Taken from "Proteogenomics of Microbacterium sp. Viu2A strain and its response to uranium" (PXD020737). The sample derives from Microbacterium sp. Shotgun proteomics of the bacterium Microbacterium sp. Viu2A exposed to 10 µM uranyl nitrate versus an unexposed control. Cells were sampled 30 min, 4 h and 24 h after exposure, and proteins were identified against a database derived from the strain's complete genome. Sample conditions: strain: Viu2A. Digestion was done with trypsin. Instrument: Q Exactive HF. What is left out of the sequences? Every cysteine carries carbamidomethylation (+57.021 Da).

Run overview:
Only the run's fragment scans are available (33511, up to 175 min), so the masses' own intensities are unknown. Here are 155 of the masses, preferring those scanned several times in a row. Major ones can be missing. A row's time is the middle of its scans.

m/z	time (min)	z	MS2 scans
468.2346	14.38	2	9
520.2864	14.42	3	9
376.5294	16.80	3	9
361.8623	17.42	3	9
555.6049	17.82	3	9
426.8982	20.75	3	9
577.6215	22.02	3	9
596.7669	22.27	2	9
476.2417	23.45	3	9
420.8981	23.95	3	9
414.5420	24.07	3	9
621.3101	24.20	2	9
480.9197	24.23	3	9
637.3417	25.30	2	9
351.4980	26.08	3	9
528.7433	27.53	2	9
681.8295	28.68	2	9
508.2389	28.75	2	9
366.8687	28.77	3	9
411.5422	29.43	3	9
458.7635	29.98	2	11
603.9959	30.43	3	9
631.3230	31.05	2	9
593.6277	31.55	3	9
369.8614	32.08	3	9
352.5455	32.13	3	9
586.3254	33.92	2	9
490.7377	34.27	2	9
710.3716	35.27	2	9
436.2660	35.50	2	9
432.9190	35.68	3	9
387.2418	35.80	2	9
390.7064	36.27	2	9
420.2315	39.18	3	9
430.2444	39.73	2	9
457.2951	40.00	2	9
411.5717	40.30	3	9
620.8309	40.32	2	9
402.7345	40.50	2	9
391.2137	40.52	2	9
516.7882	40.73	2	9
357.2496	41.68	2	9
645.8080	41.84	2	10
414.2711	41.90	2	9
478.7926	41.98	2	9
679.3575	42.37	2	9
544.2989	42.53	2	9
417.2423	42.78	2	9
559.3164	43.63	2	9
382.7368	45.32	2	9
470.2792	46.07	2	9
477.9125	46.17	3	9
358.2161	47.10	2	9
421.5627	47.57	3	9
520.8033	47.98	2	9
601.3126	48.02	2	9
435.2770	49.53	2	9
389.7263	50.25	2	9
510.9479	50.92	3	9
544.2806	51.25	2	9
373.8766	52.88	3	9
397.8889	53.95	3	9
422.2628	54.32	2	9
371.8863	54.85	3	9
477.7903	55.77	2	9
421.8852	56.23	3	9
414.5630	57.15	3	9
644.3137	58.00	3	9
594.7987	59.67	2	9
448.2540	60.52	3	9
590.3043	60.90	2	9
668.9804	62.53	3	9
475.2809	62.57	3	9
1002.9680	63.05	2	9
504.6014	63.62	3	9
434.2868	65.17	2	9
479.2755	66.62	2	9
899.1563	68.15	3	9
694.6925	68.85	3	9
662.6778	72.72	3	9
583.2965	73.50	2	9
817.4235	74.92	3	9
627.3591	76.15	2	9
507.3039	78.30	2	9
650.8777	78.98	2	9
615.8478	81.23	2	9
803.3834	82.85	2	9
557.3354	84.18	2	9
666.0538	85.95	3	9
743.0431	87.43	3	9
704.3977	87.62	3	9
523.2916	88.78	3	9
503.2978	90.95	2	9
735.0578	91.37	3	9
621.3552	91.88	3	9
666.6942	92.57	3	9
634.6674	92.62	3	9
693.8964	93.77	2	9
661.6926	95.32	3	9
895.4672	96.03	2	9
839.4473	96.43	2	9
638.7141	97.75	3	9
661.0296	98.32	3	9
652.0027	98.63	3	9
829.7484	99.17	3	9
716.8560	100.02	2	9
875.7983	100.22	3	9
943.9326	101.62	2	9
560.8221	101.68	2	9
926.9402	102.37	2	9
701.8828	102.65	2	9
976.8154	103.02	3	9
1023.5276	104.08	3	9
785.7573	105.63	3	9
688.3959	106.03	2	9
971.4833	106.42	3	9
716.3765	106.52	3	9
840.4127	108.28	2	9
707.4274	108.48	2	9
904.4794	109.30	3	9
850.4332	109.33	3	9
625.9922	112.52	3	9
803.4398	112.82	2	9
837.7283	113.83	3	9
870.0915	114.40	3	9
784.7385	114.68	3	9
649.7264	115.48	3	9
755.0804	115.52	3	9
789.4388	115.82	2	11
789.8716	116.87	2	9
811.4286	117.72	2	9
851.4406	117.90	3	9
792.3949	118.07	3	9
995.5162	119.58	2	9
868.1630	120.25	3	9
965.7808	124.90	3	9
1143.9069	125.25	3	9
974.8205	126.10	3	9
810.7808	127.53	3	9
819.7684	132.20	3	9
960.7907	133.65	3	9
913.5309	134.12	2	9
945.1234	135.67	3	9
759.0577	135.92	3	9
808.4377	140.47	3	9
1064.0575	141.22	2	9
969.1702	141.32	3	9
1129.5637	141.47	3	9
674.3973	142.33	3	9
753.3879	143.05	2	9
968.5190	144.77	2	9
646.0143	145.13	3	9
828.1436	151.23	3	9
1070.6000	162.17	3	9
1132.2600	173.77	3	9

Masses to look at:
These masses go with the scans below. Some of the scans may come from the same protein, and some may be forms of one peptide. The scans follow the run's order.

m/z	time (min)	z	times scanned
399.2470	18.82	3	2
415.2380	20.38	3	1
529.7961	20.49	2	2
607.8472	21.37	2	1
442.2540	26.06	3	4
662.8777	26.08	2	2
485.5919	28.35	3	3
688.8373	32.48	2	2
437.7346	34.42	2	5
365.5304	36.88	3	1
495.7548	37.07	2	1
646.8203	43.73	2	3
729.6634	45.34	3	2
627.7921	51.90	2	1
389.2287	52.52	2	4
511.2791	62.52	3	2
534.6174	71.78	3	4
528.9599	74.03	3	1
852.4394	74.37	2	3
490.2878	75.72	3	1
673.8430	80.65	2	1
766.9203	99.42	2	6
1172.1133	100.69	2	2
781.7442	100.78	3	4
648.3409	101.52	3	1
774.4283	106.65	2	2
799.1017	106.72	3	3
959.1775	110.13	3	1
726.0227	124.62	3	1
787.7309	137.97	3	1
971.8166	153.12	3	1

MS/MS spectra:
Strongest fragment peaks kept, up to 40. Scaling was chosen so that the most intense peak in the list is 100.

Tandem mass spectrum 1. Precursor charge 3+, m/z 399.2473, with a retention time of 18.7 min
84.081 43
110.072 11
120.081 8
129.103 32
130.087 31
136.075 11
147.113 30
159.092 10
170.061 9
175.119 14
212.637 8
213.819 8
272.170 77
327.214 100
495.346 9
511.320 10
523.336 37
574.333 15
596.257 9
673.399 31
Explained peaks:
147.113,y1 +K
574.333,y5
673.399,y6 +V
327.214,b3 +RVA
212.637,b4^2 +P
523.336,b5 +V
129.103,y1-H2O
130.087,y1-NH3
120.081,b2-NH3^2
84.081,K-NH3 immonium
Ranking:
1. RVAPVVDRGVK [very strong]
Source protein: DNA helicase (MLI01_01330, A0A4Y4B0K4, Microbacterium maritypicum)

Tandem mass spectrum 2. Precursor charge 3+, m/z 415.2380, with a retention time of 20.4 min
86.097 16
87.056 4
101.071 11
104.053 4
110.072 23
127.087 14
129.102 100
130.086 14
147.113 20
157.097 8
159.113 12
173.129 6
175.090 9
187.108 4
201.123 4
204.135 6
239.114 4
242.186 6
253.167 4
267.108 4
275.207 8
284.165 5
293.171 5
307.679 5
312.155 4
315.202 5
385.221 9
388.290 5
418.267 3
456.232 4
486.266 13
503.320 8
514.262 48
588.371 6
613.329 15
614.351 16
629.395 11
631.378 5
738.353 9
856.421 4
Explained peaks:
147.113,y1 +K
275.207,y2 +K
388.290,y3 +L
503.320,y4 +D
631.378,y5 +Q
385.221,b3 +LRD
514.262,b4 +E
613.329,b5 +V
856.421,b7 +QD
129.102,y1-H2O
130.086,y1-NH3
614.351,y5-NH3
307.679,y5-NH3^2
253.167,b2-NH3
127.087,b2-NH3^2
486.266,a4
242.186,int(LK)
86.097,L/I immonium
101.071,Q immonium
Ranking:
1. LRDEVQDLKK [very strong]
Source protein: UvrABC system protein B (uvrB, A0A4Y4B2Z3, Microbacterium maritypicum)

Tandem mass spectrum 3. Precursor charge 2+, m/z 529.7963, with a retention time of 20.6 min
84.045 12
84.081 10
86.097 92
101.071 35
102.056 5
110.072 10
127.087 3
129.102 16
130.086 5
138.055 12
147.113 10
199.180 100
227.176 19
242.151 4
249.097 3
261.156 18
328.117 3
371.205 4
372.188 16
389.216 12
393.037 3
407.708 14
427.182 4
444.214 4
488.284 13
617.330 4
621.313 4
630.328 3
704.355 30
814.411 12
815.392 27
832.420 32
Explained peaks:
147.113,y1 +K
261.156,y2 +N
389.216,y3 +Q
488.284,y4 +V
617.330,y5 +E
704.355,y6 +S
832.420,y7 +Q
227.176,b2 +LI
129.102,y1-H2O
130.086,y1-NH3
371.205,y3-H2O
372.188,y3-NH3
814.411,y7-H2O
815.392,y7-NH3
407.708,y7-H2O^2
199.180,a2
242.151,int(IQ)
84.045,E-H2O immonium
84.081,K-NH3 immonium
86.097,L/I immonium
101.071,Q immonium
102.056,E immonium
Ranking:
1. LIQSEVQNK [very strong]
Source protein: AAA domain-containing protein (F6W70_00990, A0AAD3ZYJ2, Microbacterium maritypicum)

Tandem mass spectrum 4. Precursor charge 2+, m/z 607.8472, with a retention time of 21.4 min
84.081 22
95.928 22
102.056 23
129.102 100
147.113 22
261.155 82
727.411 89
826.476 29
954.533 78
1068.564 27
Explained peaks:
147.113,y1 +K
261.155,y2 +N
727.411,b6
826.476,b7 +V
954.533,b8 +Q
129.102,y1-H2O
84.081,K-NH3 immonium
102.056,E immonium
Ranking:
1. RLIQSEVQNK [strong]
Source protein: AAA domain-containing protein (F6W70_00990, A0AAD3ZYJ2, Microbacterium maritypicum)

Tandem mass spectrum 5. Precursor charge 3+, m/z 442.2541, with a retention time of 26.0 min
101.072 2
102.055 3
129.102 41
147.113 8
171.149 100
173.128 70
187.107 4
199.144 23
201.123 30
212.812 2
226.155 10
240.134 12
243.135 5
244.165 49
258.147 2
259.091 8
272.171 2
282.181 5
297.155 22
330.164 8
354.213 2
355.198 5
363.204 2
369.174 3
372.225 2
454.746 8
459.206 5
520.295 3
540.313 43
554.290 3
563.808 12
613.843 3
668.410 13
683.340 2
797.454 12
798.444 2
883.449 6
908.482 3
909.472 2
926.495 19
Explained peaks:
147.113,y1 +K
244.165,y2 +P
372.225,y3 +Q
540.313,y5 +PA
668.410,y6 +K
797.454,y7 +E
926.495,y8 +E
520.295,y9^2 +L
563.808,y10^2 +S
199.144,b2 +VV
129.102,y1-H2O
226.155,y2-H2O
354.213,y3-H2O
355.198,y3-NH3
908.482,y8-H2O
909.472,y8-NH3
454.746,y8-H2O^2
171.149,a2
173.128,int(SL-CO)
187.107,int(VS)
201.123,int(SL)
240.134,int(EK-H2O)
243.135,int(LE)
258.147,int(EK)
259.091,int(EE)
297.155,int(PAQ)
330.164,int(SLE)
459.206,int(SLEE)
101.072,Q immonium
102.055,E immonium
Ranking:
1. VVSLEEKPAQPK [very strong]
Source protein: Glucose-1-phosphate thymidylyltransferase RfbA (rfbA, A0ACD4B2Y3, Microbacterium maritypicum)

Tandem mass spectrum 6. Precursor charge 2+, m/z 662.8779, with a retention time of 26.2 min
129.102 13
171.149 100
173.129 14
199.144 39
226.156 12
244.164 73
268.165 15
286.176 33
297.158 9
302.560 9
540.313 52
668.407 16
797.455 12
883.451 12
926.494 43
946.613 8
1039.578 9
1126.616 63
Same neutral mass as scan 5, at another charge and at about the same time. Recurring here: that scan's b2, y2, y5, y6, y7 and y8.
Explained peaks:
244.164,y2 +PK
540.313,y5 +PAQ
668.407,y6 +K
797.455,y7 +E
926.494,y8 +E
1039.578,y9 +L
1126.616,y10 +S
199.144,b2 +VV
286.176,b3 +S
129.102,y1-H2O
226.156,y2-H2O
268.165,b3-H2O
171.149,a2
297.158,int(PAQ)
Ranking:
1. VVSLEEKPAQPK [very strong]
Source protein: Glucose-1-phosphate thymidylyltransferase RfbA (rfbA, A0ACD4B2Y3, Microbacterium maritypicum)

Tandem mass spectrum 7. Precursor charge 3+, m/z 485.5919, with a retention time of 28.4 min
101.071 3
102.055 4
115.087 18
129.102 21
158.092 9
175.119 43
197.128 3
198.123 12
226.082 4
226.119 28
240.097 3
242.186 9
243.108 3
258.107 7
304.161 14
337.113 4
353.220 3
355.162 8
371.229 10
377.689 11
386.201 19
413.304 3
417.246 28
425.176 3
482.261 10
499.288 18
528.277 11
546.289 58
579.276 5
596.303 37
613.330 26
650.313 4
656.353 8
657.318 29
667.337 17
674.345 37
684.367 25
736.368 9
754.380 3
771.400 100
Explained peaks:
175.119,y1 +R
304.161,y2 +E
417.246,y3 +L
546.289,y4 +E
674.345,y5 +Q
771.400,y6 +P
386.201,y6^2
242.186,b2 +KL
371.229,b3 +E
499.288,b4 +Q
613.330,b5 +N
684.367,b6 +A
158.092,y1-NH3
528.277,y4-H2O
657.318,y5-NH3
754.380,y6-NH3
377.689,y6-NH3^2
353.220,b3-H2O
482.261,b4-NH3
596.303,b5-NH3
667.337,b6-NH3
198.123,int(PQ-CO)
226.119,int(PQ)
240.097,int(EQ-H2O)
243.108,int(QN)
258.107,int(EQ)
355.162,int(PQE)
101.071,Q immonium
102.055,E immonium
Ranking:
1. KLEQNAPQELER [very strong]
Source protein: TPM domain-containing protein (PWF71_10320, A0AAJ5V928, Microbacterium maritypicum)

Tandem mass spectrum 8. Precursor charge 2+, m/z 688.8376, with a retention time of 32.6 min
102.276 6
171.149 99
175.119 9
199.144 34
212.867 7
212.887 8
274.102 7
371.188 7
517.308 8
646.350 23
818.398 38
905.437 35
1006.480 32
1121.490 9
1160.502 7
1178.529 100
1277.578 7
Explained peaks:
175.119,y1 +R
517.308,y5
646.350,y6 +E
818.398,y8 +GD
905.437,y9 +S
1006.480,y10 +T
1121.490,y11 +D
1178.529,y12 +G
1277.578,y13 +V
199.144,b2 +VV
371.188,b4 +GD
1160.502,y12-H2O
171.149,a2
274.102,int(GDT)
Ranking:
1. VVGDTSGDEGTLAR [very strong]
Source protein: Ribosome small subunit-dependent GTPase A (rsgA, A0ACD4B227, Microbacterium maritypicum)

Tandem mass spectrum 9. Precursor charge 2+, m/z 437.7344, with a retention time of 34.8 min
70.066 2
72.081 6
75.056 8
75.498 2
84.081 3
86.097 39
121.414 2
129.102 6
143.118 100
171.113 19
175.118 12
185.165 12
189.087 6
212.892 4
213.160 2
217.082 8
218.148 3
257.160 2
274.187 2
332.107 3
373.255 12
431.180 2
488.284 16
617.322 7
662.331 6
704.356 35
Explained peaks:
175.118,y1 +R
274.187,y2 +V
373.255,y3 +V
488.284,y4 +D
617.322,y5 +E
704.356,y6 +S
171.113,b2 +GI
257.160,y2-NH3
143.118,a2
189.087,int(SE-CO)
217.082,int(SE)
332.107,int(SED)
431.180,int(SEDV)
72.081,V immonium
86.097,L/I immonium
Ranking:
1. GISEDVVR [very strong]
Source protein: Fe-S cluster assembly protein SufB (MLI01_27390, A0A4Y4BBX2, Microbacterium maritypicum)

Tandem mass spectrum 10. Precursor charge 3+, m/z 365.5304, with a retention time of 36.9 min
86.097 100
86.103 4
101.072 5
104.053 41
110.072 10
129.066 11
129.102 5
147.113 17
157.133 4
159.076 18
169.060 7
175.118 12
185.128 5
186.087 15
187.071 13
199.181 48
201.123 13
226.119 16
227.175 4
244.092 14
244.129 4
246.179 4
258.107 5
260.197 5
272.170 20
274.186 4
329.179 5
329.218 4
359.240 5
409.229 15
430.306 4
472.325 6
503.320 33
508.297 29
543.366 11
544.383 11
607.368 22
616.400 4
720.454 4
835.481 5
Explained peaks:
175.118,y1 +R
272.170,y2 +P
409.229,y3 +H
508.297,y4 +V
607.368,y5 +V
720.454,y6 +I
835.481,y7 +D
101.072,int(GA-CO)
129.066,int(GA)
159.076,int(AD-CO)
187.071,int(AD)
244.092,int(GAD)
86.097,L/I immonium
104.053,M immonium
110.072,H immonium
Ranking:
1. MGADIVVHPR [very strong]
Source protein: UDP-N-acetylglucosamine 1-carboxyvinyltransferase (murA, A0ACD4B1I0, Microbacterium maritypicum)

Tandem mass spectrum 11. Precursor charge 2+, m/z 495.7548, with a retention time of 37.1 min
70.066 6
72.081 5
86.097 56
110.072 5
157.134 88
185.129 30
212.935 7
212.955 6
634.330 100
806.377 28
Explained peaks:
634.330,y5
806.377,y7 +GD
185.129,b2 +AL
157.134,a2
70.066,P immonium
86.097,L/I immonium
Ranking:
1. ALGDPAQYR [strong]
Source protein: Na+/H+ antiporter subunit E (NMQ05_00320, A0ACD4B6K7, Microbacterium maritypicum)

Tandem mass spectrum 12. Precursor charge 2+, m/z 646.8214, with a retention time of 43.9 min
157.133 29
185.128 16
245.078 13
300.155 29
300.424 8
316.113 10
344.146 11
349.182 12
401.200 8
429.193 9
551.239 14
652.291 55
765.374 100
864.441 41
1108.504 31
Explained peaks:
349.182,y3 +SSR
551.239,y5 +SD
652.291,y6 +T
765.374,y7 +L
864.441,y8 +V
1108.504,y10 +DE
185.128,b2 +LA
300.155,b3 +D
429.193,b4 +E
157.133,a2
401.200,a4
245.078,int(DE)
316.113,int(ADE)
344.146,int(DEV)
Ranking:
1. LADEVLTSDSSR [very strong]
Source protein: Phosphoribosylaminoimidazole-succinocarboxamide synthase (purC, A0A4Y4B7G7, Microbacterium maritypicum)

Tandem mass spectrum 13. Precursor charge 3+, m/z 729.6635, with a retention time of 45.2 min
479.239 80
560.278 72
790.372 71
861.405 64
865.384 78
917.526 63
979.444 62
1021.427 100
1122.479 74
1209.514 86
Explained peaks:
560.278,y5
790.372,y7 +TE
861.405,y8 +A
1021.427,y9 +C
1122.479,y10 +T
1209.514,y11 +S
479.239,b6
865.384,b9 +EQE
Ranking:
1. GAHAAAEQELSTCATEAEGQR [strong]
Source protein: Uncharacterized protein (NMQ05_03870, A0ACD4B8X1, Microbacterium maritypicum)

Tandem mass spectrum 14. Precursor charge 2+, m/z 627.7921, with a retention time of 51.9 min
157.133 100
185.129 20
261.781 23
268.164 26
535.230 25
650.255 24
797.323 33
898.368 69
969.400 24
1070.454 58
Explained peaks:
535.230,y4
650.255,y5 +D
797.323,y6 +F
898.368,y7 +T
969.400,y8 +A
1070.454,y9 +T
185.129,b2 +AL
268.164,b3-H2O
157.133,a2
Ranking:
1. ALTATFDEACR [very strong]
Source protein: MarR family transcriptional regulator (F6W70_11315, A0AAD3X0H8, Microbacterium maritypicum)

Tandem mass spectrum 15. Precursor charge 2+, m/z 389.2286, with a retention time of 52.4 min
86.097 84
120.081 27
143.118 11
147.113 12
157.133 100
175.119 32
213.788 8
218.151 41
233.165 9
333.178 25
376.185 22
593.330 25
Explained peaks:
147.113,y1 +K
218.151,y2 +A
333.178,y3 +D
593.330,y5 +FL
157.133,a2
376.185,int(FLD)
86.097,L/I immonium
120.081,F immonium
Ranking:
1. AIFLDAK [very strong]
Source protein: Ribosome-binding ATPase YchF (ychF, A0AAD3X3V4, Microbacterium maritypicum)

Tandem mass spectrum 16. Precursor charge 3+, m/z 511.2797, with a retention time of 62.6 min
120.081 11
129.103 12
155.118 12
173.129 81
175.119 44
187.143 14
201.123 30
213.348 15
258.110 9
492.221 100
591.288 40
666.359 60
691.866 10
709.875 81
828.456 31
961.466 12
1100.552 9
Explained peaks:
175.119,y1 +R
492.221,y4 +GME
591.288,y5 +V
666.359,y11^2
709.875,y12^2 +S
201.123,b2 +LS
828.456,b7
1100.552,y9-NH3
173.129,a2
258.110,int(EQ)
Ranking:
1. LSTLREQLVGMER [very strong]
Source protein: AAA domain-containing protein (F6W70_00990, A0AAD3ZYJ2, Microbacterium maritypicum)

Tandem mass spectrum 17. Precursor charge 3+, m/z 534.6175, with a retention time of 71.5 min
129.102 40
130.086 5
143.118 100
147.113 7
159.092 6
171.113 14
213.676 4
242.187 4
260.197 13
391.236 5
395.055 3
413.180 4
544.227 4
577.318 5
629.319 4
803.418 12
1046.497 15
Explained peaks:
147.113,y1 +K
260.197,y2 +L
391.236,y3 +M
577.318,y4 +W
803.418,y6 +PE
1046.497,y8 +NE
171.113,b2 +GI
129.102,y1-H2O
130.086,y1-NH3
242.187,y2-H2O
143.118,a2
413.180,int(PEW)
544.227,int(PEWM)
159.092,W immonium
Ranking:
1. GISGLKNEPEWMLK [very strong]
Source protein: Fe-S cluster assembly protein SufB (MLI01_27390, A0A4Y4BBX2, Microbacterium maritypicum)

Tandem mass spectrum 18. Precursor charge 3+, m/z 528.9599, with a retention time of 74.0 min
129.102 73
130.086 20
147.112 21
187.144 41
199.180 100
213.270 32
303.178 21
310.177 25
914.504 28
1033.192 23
Explained peaks:
147.112,y1 +K
310.177,y2 +Y
914.504,y8
129.102,y1-H2O
130.086,y1-NH3
199.180,a2
Ranking:
1. LLGDGSKFGVSITYK [weak]
Source protein: Glucose-1-phosphate thymidylyltransferase RfbA (rfbA, A0ACD4B2Y3, Microbacterium maritypicum), if the peptide is right

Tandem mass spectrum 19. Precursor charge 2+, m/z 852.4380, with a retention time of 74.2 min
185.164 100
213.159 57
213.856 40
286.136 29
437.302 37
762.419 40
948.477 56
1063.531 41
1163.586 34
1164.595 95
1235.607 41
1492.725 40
Explained peaks:
762.419,y7
948.477,y9 +AD
1163.586,y11 +TN
213.159,b2 +IV
185.164,a2
Ranking:
1. IVADAATNADAAVAQFR [strong]
Source protein: Methionine--tRNA ligase (metG, A0AAD3X567, Microbacterium maritypicum)

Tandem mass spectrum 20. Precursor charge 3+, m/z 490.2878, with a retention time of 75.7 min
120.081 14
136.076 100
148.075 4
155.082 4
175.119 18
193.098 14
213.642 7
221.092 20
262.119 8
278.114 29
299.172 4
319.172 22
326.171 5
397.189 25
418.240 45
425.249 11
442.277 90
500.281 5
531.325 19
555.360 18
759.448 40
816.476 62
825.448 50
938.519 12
Explained peaks:
175.119,y1 +R
319.172,y3 +GS
418.240,y4 +V
531.325,y5 +I
500.281,b4
299.172,b5^2 +P
825.448,b7 +LD
938.519,b8 +I
326.171,int(PLD)
Ranking:
1. LRTEPLDIIVGSR [very strong]
Source protein: Glycosyltransferase family 2 protein (NMQ05_11430, A0ACD4B2H2, Microbacterium maritypicum)
Probable co-eluting peptide: YGGFIPGIR (2+, m/z 490.27): b2 221.092, b3 278.114, y4 442.277, y5 555.360, y7 759.448, y8 816.476

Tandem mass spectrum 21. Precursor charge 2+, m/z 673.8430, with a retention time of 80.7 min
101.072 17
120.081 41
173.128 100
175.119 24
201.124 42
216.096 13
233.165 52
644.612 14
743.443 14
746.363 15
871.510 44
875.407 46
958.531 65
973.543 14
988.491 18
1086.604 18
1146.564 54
Explained peaks:
175.119,y1 +R
746.363,y6
875.407,y7 +E
988.491,y8 +I
1146.564,y10 +GT
201.124,b2 +SI
173.128,a2
Ranking:
1. SIGTIEAELEER [strong]
Source protein: UvrABC system protein B (uvrB, A0A4Y4B2Z3, Microbacterium maritypicum)

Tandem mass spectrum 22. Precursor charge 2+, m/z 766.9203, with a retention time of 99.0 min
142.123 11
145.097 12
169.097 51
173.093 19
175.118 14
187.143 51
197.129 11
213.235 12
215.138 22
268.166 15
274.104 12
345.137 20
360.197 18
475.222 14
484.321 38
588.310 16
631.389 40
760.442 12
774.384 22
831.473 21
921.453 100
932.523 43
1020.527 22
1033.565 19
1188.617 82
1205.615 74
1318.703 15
Explained peaks:
175.118,y1 +R
484.321,y4 +PVL
631.389,y5 +F
760.442,y6 +E
831.473,y7 +A
932.523,y8 +T
1033.565,y9 +T
1205.615,y11 +GD
1318.703,y12 +I
215.138,b2 +LT
197.129,b2-H2O
187.143,a2
274.104,int(GDT)
Ranking:
1. LTIGDTTAEFPVLR [very strong]
Source protein: Citrate synthase (gltA, A0A4Y4BAI9, Microbacterium maritypicum)
Probable co-eluting peptide: ATGDPAVFWLDANR (2+, m/z 766.88): b2 173.093, b4 345.137, y3 360.197, y4 475.222, y5 588.310, y6 774.384, y7 921.453, y8 1020.527, y10 1188.617

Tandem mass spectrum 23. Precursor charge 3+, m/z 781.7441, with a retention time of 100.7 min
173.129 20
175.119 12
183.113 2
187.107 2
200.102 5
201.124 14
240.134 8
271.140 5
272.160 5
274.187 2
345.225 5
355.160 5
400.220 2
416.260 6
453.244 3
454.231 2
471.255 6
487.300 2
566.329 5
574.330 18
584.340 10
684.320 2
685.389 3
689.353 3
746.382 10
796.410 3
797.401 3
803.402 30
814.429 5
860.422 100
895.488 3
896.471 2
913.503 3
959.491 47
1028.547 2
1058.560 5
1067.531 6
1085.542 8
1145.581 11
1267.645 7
Explained peaks:
175.119,y1 +R
274.187,y2 +V
345.225,y3 +A
416.260,y4 +A
487.300,y5 +A
574.330,y6 +S
689.353,y7 +D
746.382,y8 +G
803.402,y9 +G
860.422,y10 +G
959.491,y11 +V
1058.560,y12 +V
1145.581,y13 +S
201.124,b2 +TV
272.160,b3 +A
400.220,b4 +Q
471.255,b5 +A
584.340,b6 +L
685.389,b7 +T
814.429,b8 +E
913.503,b9 +V
1085.542,b11 +DG
183.113,b2-H2O
453.244,b5-H2O
454.231,b5-NH3
566.329,b6-H2O
797.401,b8-NH3
895.488,b9-H2O
896.471,b9-NH3
1067.531,b11-H2O
1267.645,b13-H2O
173.129,a2
187.107,int(SV)
200.102,int(AQ)
271.140,int(AQA)
Ranking:
1. TVAQALTEVDGLSVVGGGDSAAAVR [very strong]
Source protein: Phosphoglycerate kinase (pgk, A0AAD3X5J6, Microbacterium maritypicum)

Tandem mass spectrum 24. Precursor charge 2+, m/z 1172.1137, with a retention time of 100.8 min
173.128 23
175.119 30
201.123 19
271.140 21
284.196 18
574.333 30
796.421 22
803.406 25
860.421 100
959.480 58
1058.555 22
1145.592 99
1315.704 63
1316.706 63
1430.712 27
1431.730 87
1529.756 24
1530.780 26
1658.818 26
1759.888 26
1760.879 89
The same neutral mass as scan 23, at another charge and at about the same time. Shared peaks include that scan's b2, y1, y6, y9, y10, y11, y12 and y13.
Explained peaks:
175.119,y1 +R
574.333,y6
803.406,y9 +GGD
860.421,y10 +G
959.480,y11 +V
1058.555,y12 +V
1145.592,y13 +S
1315.704,y15 +GL
1430.712,y16 +D
1658.818,y18 +EV
1759.888,y19 +T
201.123,b2 +TV
796.421,b8-H2O
173.128,a2
271.140,int(AQA)
1316.706,y15 13C
Ranking:
1. TVAQALTEVDGLSVVGGGDSAAAVR [very strong]
Source protein: Phosphoglycerate kinase (pgk, A0AAD3X5J6, Microbacterium maritypicum)

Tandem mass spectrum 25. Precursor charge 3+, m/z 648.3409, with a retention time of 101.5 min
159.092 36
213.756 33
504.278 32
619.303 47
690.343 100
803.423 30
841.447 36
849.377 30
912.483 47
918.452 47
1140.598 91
Explained peaks:
504.278,y4
619.303,y5 +D
690.343,y6 +A
803.423,y7 +L
918.452,y8 +D
841.447,b7
912.483,b8 +A
1140.598,b10 +LD
Ranking:
1. VLDRLDEALDLADETVR [strong]
Source protein: Uncharacterized protein (NMQ05_03870, A0ACD4B8X1, Microbacterium maritypicum)

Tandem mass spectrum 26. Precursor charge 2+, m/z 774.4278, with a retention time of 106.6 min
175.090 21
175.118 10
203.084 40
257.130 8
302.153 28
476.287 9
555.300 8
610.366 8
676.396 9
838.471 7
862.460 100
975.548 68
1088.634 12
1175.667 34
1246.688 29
Explained peaks:
175.118,y1 +R
476.287,y4 +STL
676.396,y6 +TV
862.460,y8 +GE
975.548,y9 +L
1088.634,y10 +L
1175.667,y11 +S
1246.688,y12 +A
203.084,b2 +AM
302.153,b3 +V
555.300,b6-H2O
175.090,a2
Ranking:
1. AMVASLLGETVSTLR [very strong]
Source protein: UDP-N-acetylglucosamine 1-carboxyvinyltransferase (murA, A0ACD4B1I0, Microbacterium maritypicum)

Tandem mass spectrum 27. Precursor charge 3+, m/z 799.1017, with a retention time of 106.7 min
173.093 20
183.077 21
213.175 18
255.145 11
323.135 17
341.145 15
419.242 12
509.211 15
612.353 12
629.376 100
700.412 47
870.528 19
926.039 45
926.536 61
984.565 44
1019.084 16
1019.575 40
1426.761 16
Explained peaks:
419.242,y3 +FPR
629.376,y5 +PL
700.412,y6 +A
870.528,y8 +GL
984.565,y9 +N
926.039,y18^2
1019.084,y19^2 +W
255.145,y2-NH3
612.353,y5-NH3
183.077,b2-H2O
341.145,b4-H2O
173.093,a2
926.536,y18^2 13C
Ranking:
1. EAGTWGVLRPGTSVNGLAPLFPR [strong]
Source protein: Methionine--tRNA ligase (metG, A0AAD3X567, Microbacterium maritypicum)

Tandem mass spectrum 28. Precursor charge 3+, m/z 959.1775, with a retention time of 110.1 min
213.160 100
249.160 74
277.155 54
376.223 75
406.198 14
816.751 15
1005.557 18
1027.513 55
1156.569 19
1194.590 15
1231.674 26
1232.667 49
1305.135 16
Explained peaks:
1005.557,y9
1231.674,y11 +PE
213.160,b2 +IV
376.223,b3 +Y
249.160,int(YI-CO)
277.155,int(YI)
406.198,int(YIE)
Ranking:
1. IVYIEPDVYRPAIDPEPSTDVFVLK [weak]
Source protein: Cation diffusion facilitator family transporter (NMQ05_03605, A0ACD4B7Z8, Microbacterium maritypicum), if the peptide is right

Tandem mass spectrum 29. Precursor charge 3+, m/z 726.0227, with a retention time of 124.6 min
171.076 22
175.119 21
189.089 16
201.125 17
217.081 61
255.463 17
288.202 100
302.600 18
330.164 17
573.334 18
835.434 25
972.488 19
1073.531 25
Explained peaks:
175.119,y1 +R
288.202,y2 +L
573.334,y5 +GLD
835.434,y7 +FD
972.488,y8 +H
1073.531,y9 +T
217.081,b2 +TD
330.164,b3 +I
189.089,a2
Ranking:
1. TDIADPTEFLTHFDGLDLR [strong]
Source protein: Ribosome small subunit-dependent GTPase A (rsgA, A0ACD4B227, Microbacterium maritypicum)

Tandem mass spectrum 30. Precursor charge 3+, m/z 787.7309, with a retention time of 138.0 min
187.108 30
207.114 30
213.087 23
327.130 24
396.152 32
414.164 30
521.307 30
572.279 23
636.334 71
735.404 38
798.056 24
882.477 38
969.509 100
Explained peaks:
521.307,y4
636.334,y5 +D
735.404,y6 +V
882.477,y7 +F
969.509,y8 +S
187.108,b2 +SV
572.279,b6-H2O
213.087,int(PD)
327.130,int(PDN)
414.164,int(PDNS)
Ranking:
1. SVGQAFLYPDNSLSFVDNFLK [strong]
Source protein: Citrate synthase (gltA, A0A4Y4BAI9, Microbacterium maritypicum)

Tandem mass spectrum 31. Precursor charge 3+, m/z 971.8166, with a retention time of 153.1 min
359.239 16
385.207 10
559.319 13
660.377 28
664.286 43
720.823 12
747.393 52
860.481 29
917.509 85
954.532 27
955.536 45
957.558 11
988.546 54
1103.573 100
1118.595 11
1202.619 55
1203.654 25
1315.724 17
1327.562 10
Explained peaks: -
Ranking: unknown

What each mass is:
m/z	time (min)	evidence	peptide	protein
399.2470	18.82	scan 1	RVAPVVDRGVK	DNA helicase (A0A4Y4B0K4)
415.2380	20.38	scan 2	LRDEVQDLKK	uvrB
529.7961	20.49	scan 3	LIQSEVQNK	AAA domain-containing protein (A0AAD3ZYJ2)
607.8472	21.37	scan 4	RLIQSEVQNK	AAA domain-containing protein (A0AAD3ZYJ2)
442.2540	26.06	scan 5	VVSLEEKPAQPK	rfbA
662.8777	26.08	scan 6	VVSLEEKPAQPK	rfbA
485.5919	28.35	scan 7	KLEQNAPQELER	TPM domain-containing protein (A0AAJ5V928)
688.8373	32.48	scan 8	VVGDTSGDEGTLAR	rsgA
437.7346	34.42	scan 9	GISEDVVR	Fe-S cluster assembly protein SufB (A0A4Y4BBX2)
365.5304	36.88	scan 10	MGADIVVHPR	murA
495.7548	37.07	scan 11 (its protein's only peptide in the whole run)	ALGDPAQYR	Na+/H+ antiporter subunit E (A0ACD4B6K7) (rests on one peptide)
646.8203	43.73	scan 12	LADEVLTSDSSR	purC
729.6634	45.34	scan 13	GAHAAAEQELSTCATEAEGQR	Uncharacterized protein (A0ACD4B8X1)
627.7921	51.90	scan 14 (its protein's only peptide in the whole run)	ALTATFDEACR	MarR family transcriptional regulator (A0AAD3X0H8) (rests on one peptide)
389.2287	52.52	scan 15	AIFLDAK	ychF
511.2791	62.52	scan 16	LSTLREQLVGMER	AAA domain-containing protein (A0AAD3ZYJ2)
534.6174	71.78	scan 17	GISGLKNEPEWMLK	Fe-S cluster assembly protein SufB (A0A4Y4BBX2)
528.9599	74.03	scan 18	LLGDGSKFGVSITYK (uncertain)	rfbA, if the peptide is right
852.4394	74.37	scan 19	IVADAATNADAAVAQFR	metG
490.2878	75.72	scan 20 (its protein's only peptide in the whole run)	LRTEPLDIIVGSR	Glycosyltransferase family 2 protein (A0ACD4B2H2) (rests on one peptide)
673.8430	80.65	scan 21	SIGTIEAELEER	uvrB
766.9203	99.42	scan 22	LTIGDTTAEFPVLR	gltA
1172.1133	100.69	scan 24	TVAQALTEVDGLSVVGGGDSAAAVR	pgk
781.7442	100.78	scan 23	TVAQALTEVDGLSVVGGGDSAAAVR	pgk
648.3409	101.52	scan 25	VLDRLDEALDLADETVR	Uncharacterized protein (A0ACD4B8X1)
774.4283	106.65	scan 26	AMVASLLGETVSTLR	murA
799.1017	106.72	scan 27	EAGTWGVLRPGTSVNGLAPLFPR	metG
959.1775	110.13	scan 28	IVYIEPDVYRPAIDPEPSTDVFVLK (uncertain)	Cation diffusion facilitator family transporter (A0ACD4B7Z8), if the peptide is right
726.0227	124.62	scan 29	TDIADPTEFLTHFDGLDLR	rsgA
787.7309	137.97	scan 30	SVGQAFLYPDNSLSFVDNFLK	gltA
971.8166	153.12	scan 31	unknown	-

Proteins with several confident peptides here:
- Scans 2 and 21: 2 peptides of UvrABC system protein B (uvrB, A0A4Y4B2Z3, Microbacterium maritypicum). These scans cover residues 263-274 and 670-679 of its 690 residues.
- Scans 3, 4 and 16: 3 peptides of AAA domain-containing protein (F6W70_00990, A0AAD3ZYJ2, Microbacterium maritypicum). These scans cover residues 297-309 and 676-685 of its 735 residues.
- Scans 8 and 29: 2 peptides of Ribosome small subunit-dependent GTPase A (rsgA, A0ACD4B227, Microbacterium maritypicum). These scans cover residues 92-105 and 174-192 of its 356 residues.
- Scans 9 and 17: 2 peptides of Fe-S cluster assembly protein SufB (MLI01_27390, A0A4Y4BBX2, Microbacterium maritypicum). These scans cover residues 34-55 of its 472 residues.
- Scans 10 and 26: 2 peptides of UDP-N-acetylglucosamine 1-carboxyvinyltransferase (murA, A0ACD4B1I0, Microbacterium maritypicum). These scans cover residues 45-59 and 363-372 of its 455 residues.
- Scans 13 and 25: 2 peptides of Uncharacterized protein (NMQ05_03870, A0ACD4B8X1, Microbacterium maritypicum). These scans cover residues 46-62 and 88-108 of its 175 residues.
- Scans 19 and 27: 2 peptides of Methionine--tRNA ligase (metG, A0AAD3X567, Microbacterium maritypicum). These scans cover residues 396-412 and 503-525 of its 530 residues.
- Scans 22 and 30: 2 peptides of Citrate synthase (gltA, A0A4Y4BAI9, Microbacterium maritypicum). These scans cover residues 32-45 and 204-224 of its 450 residues.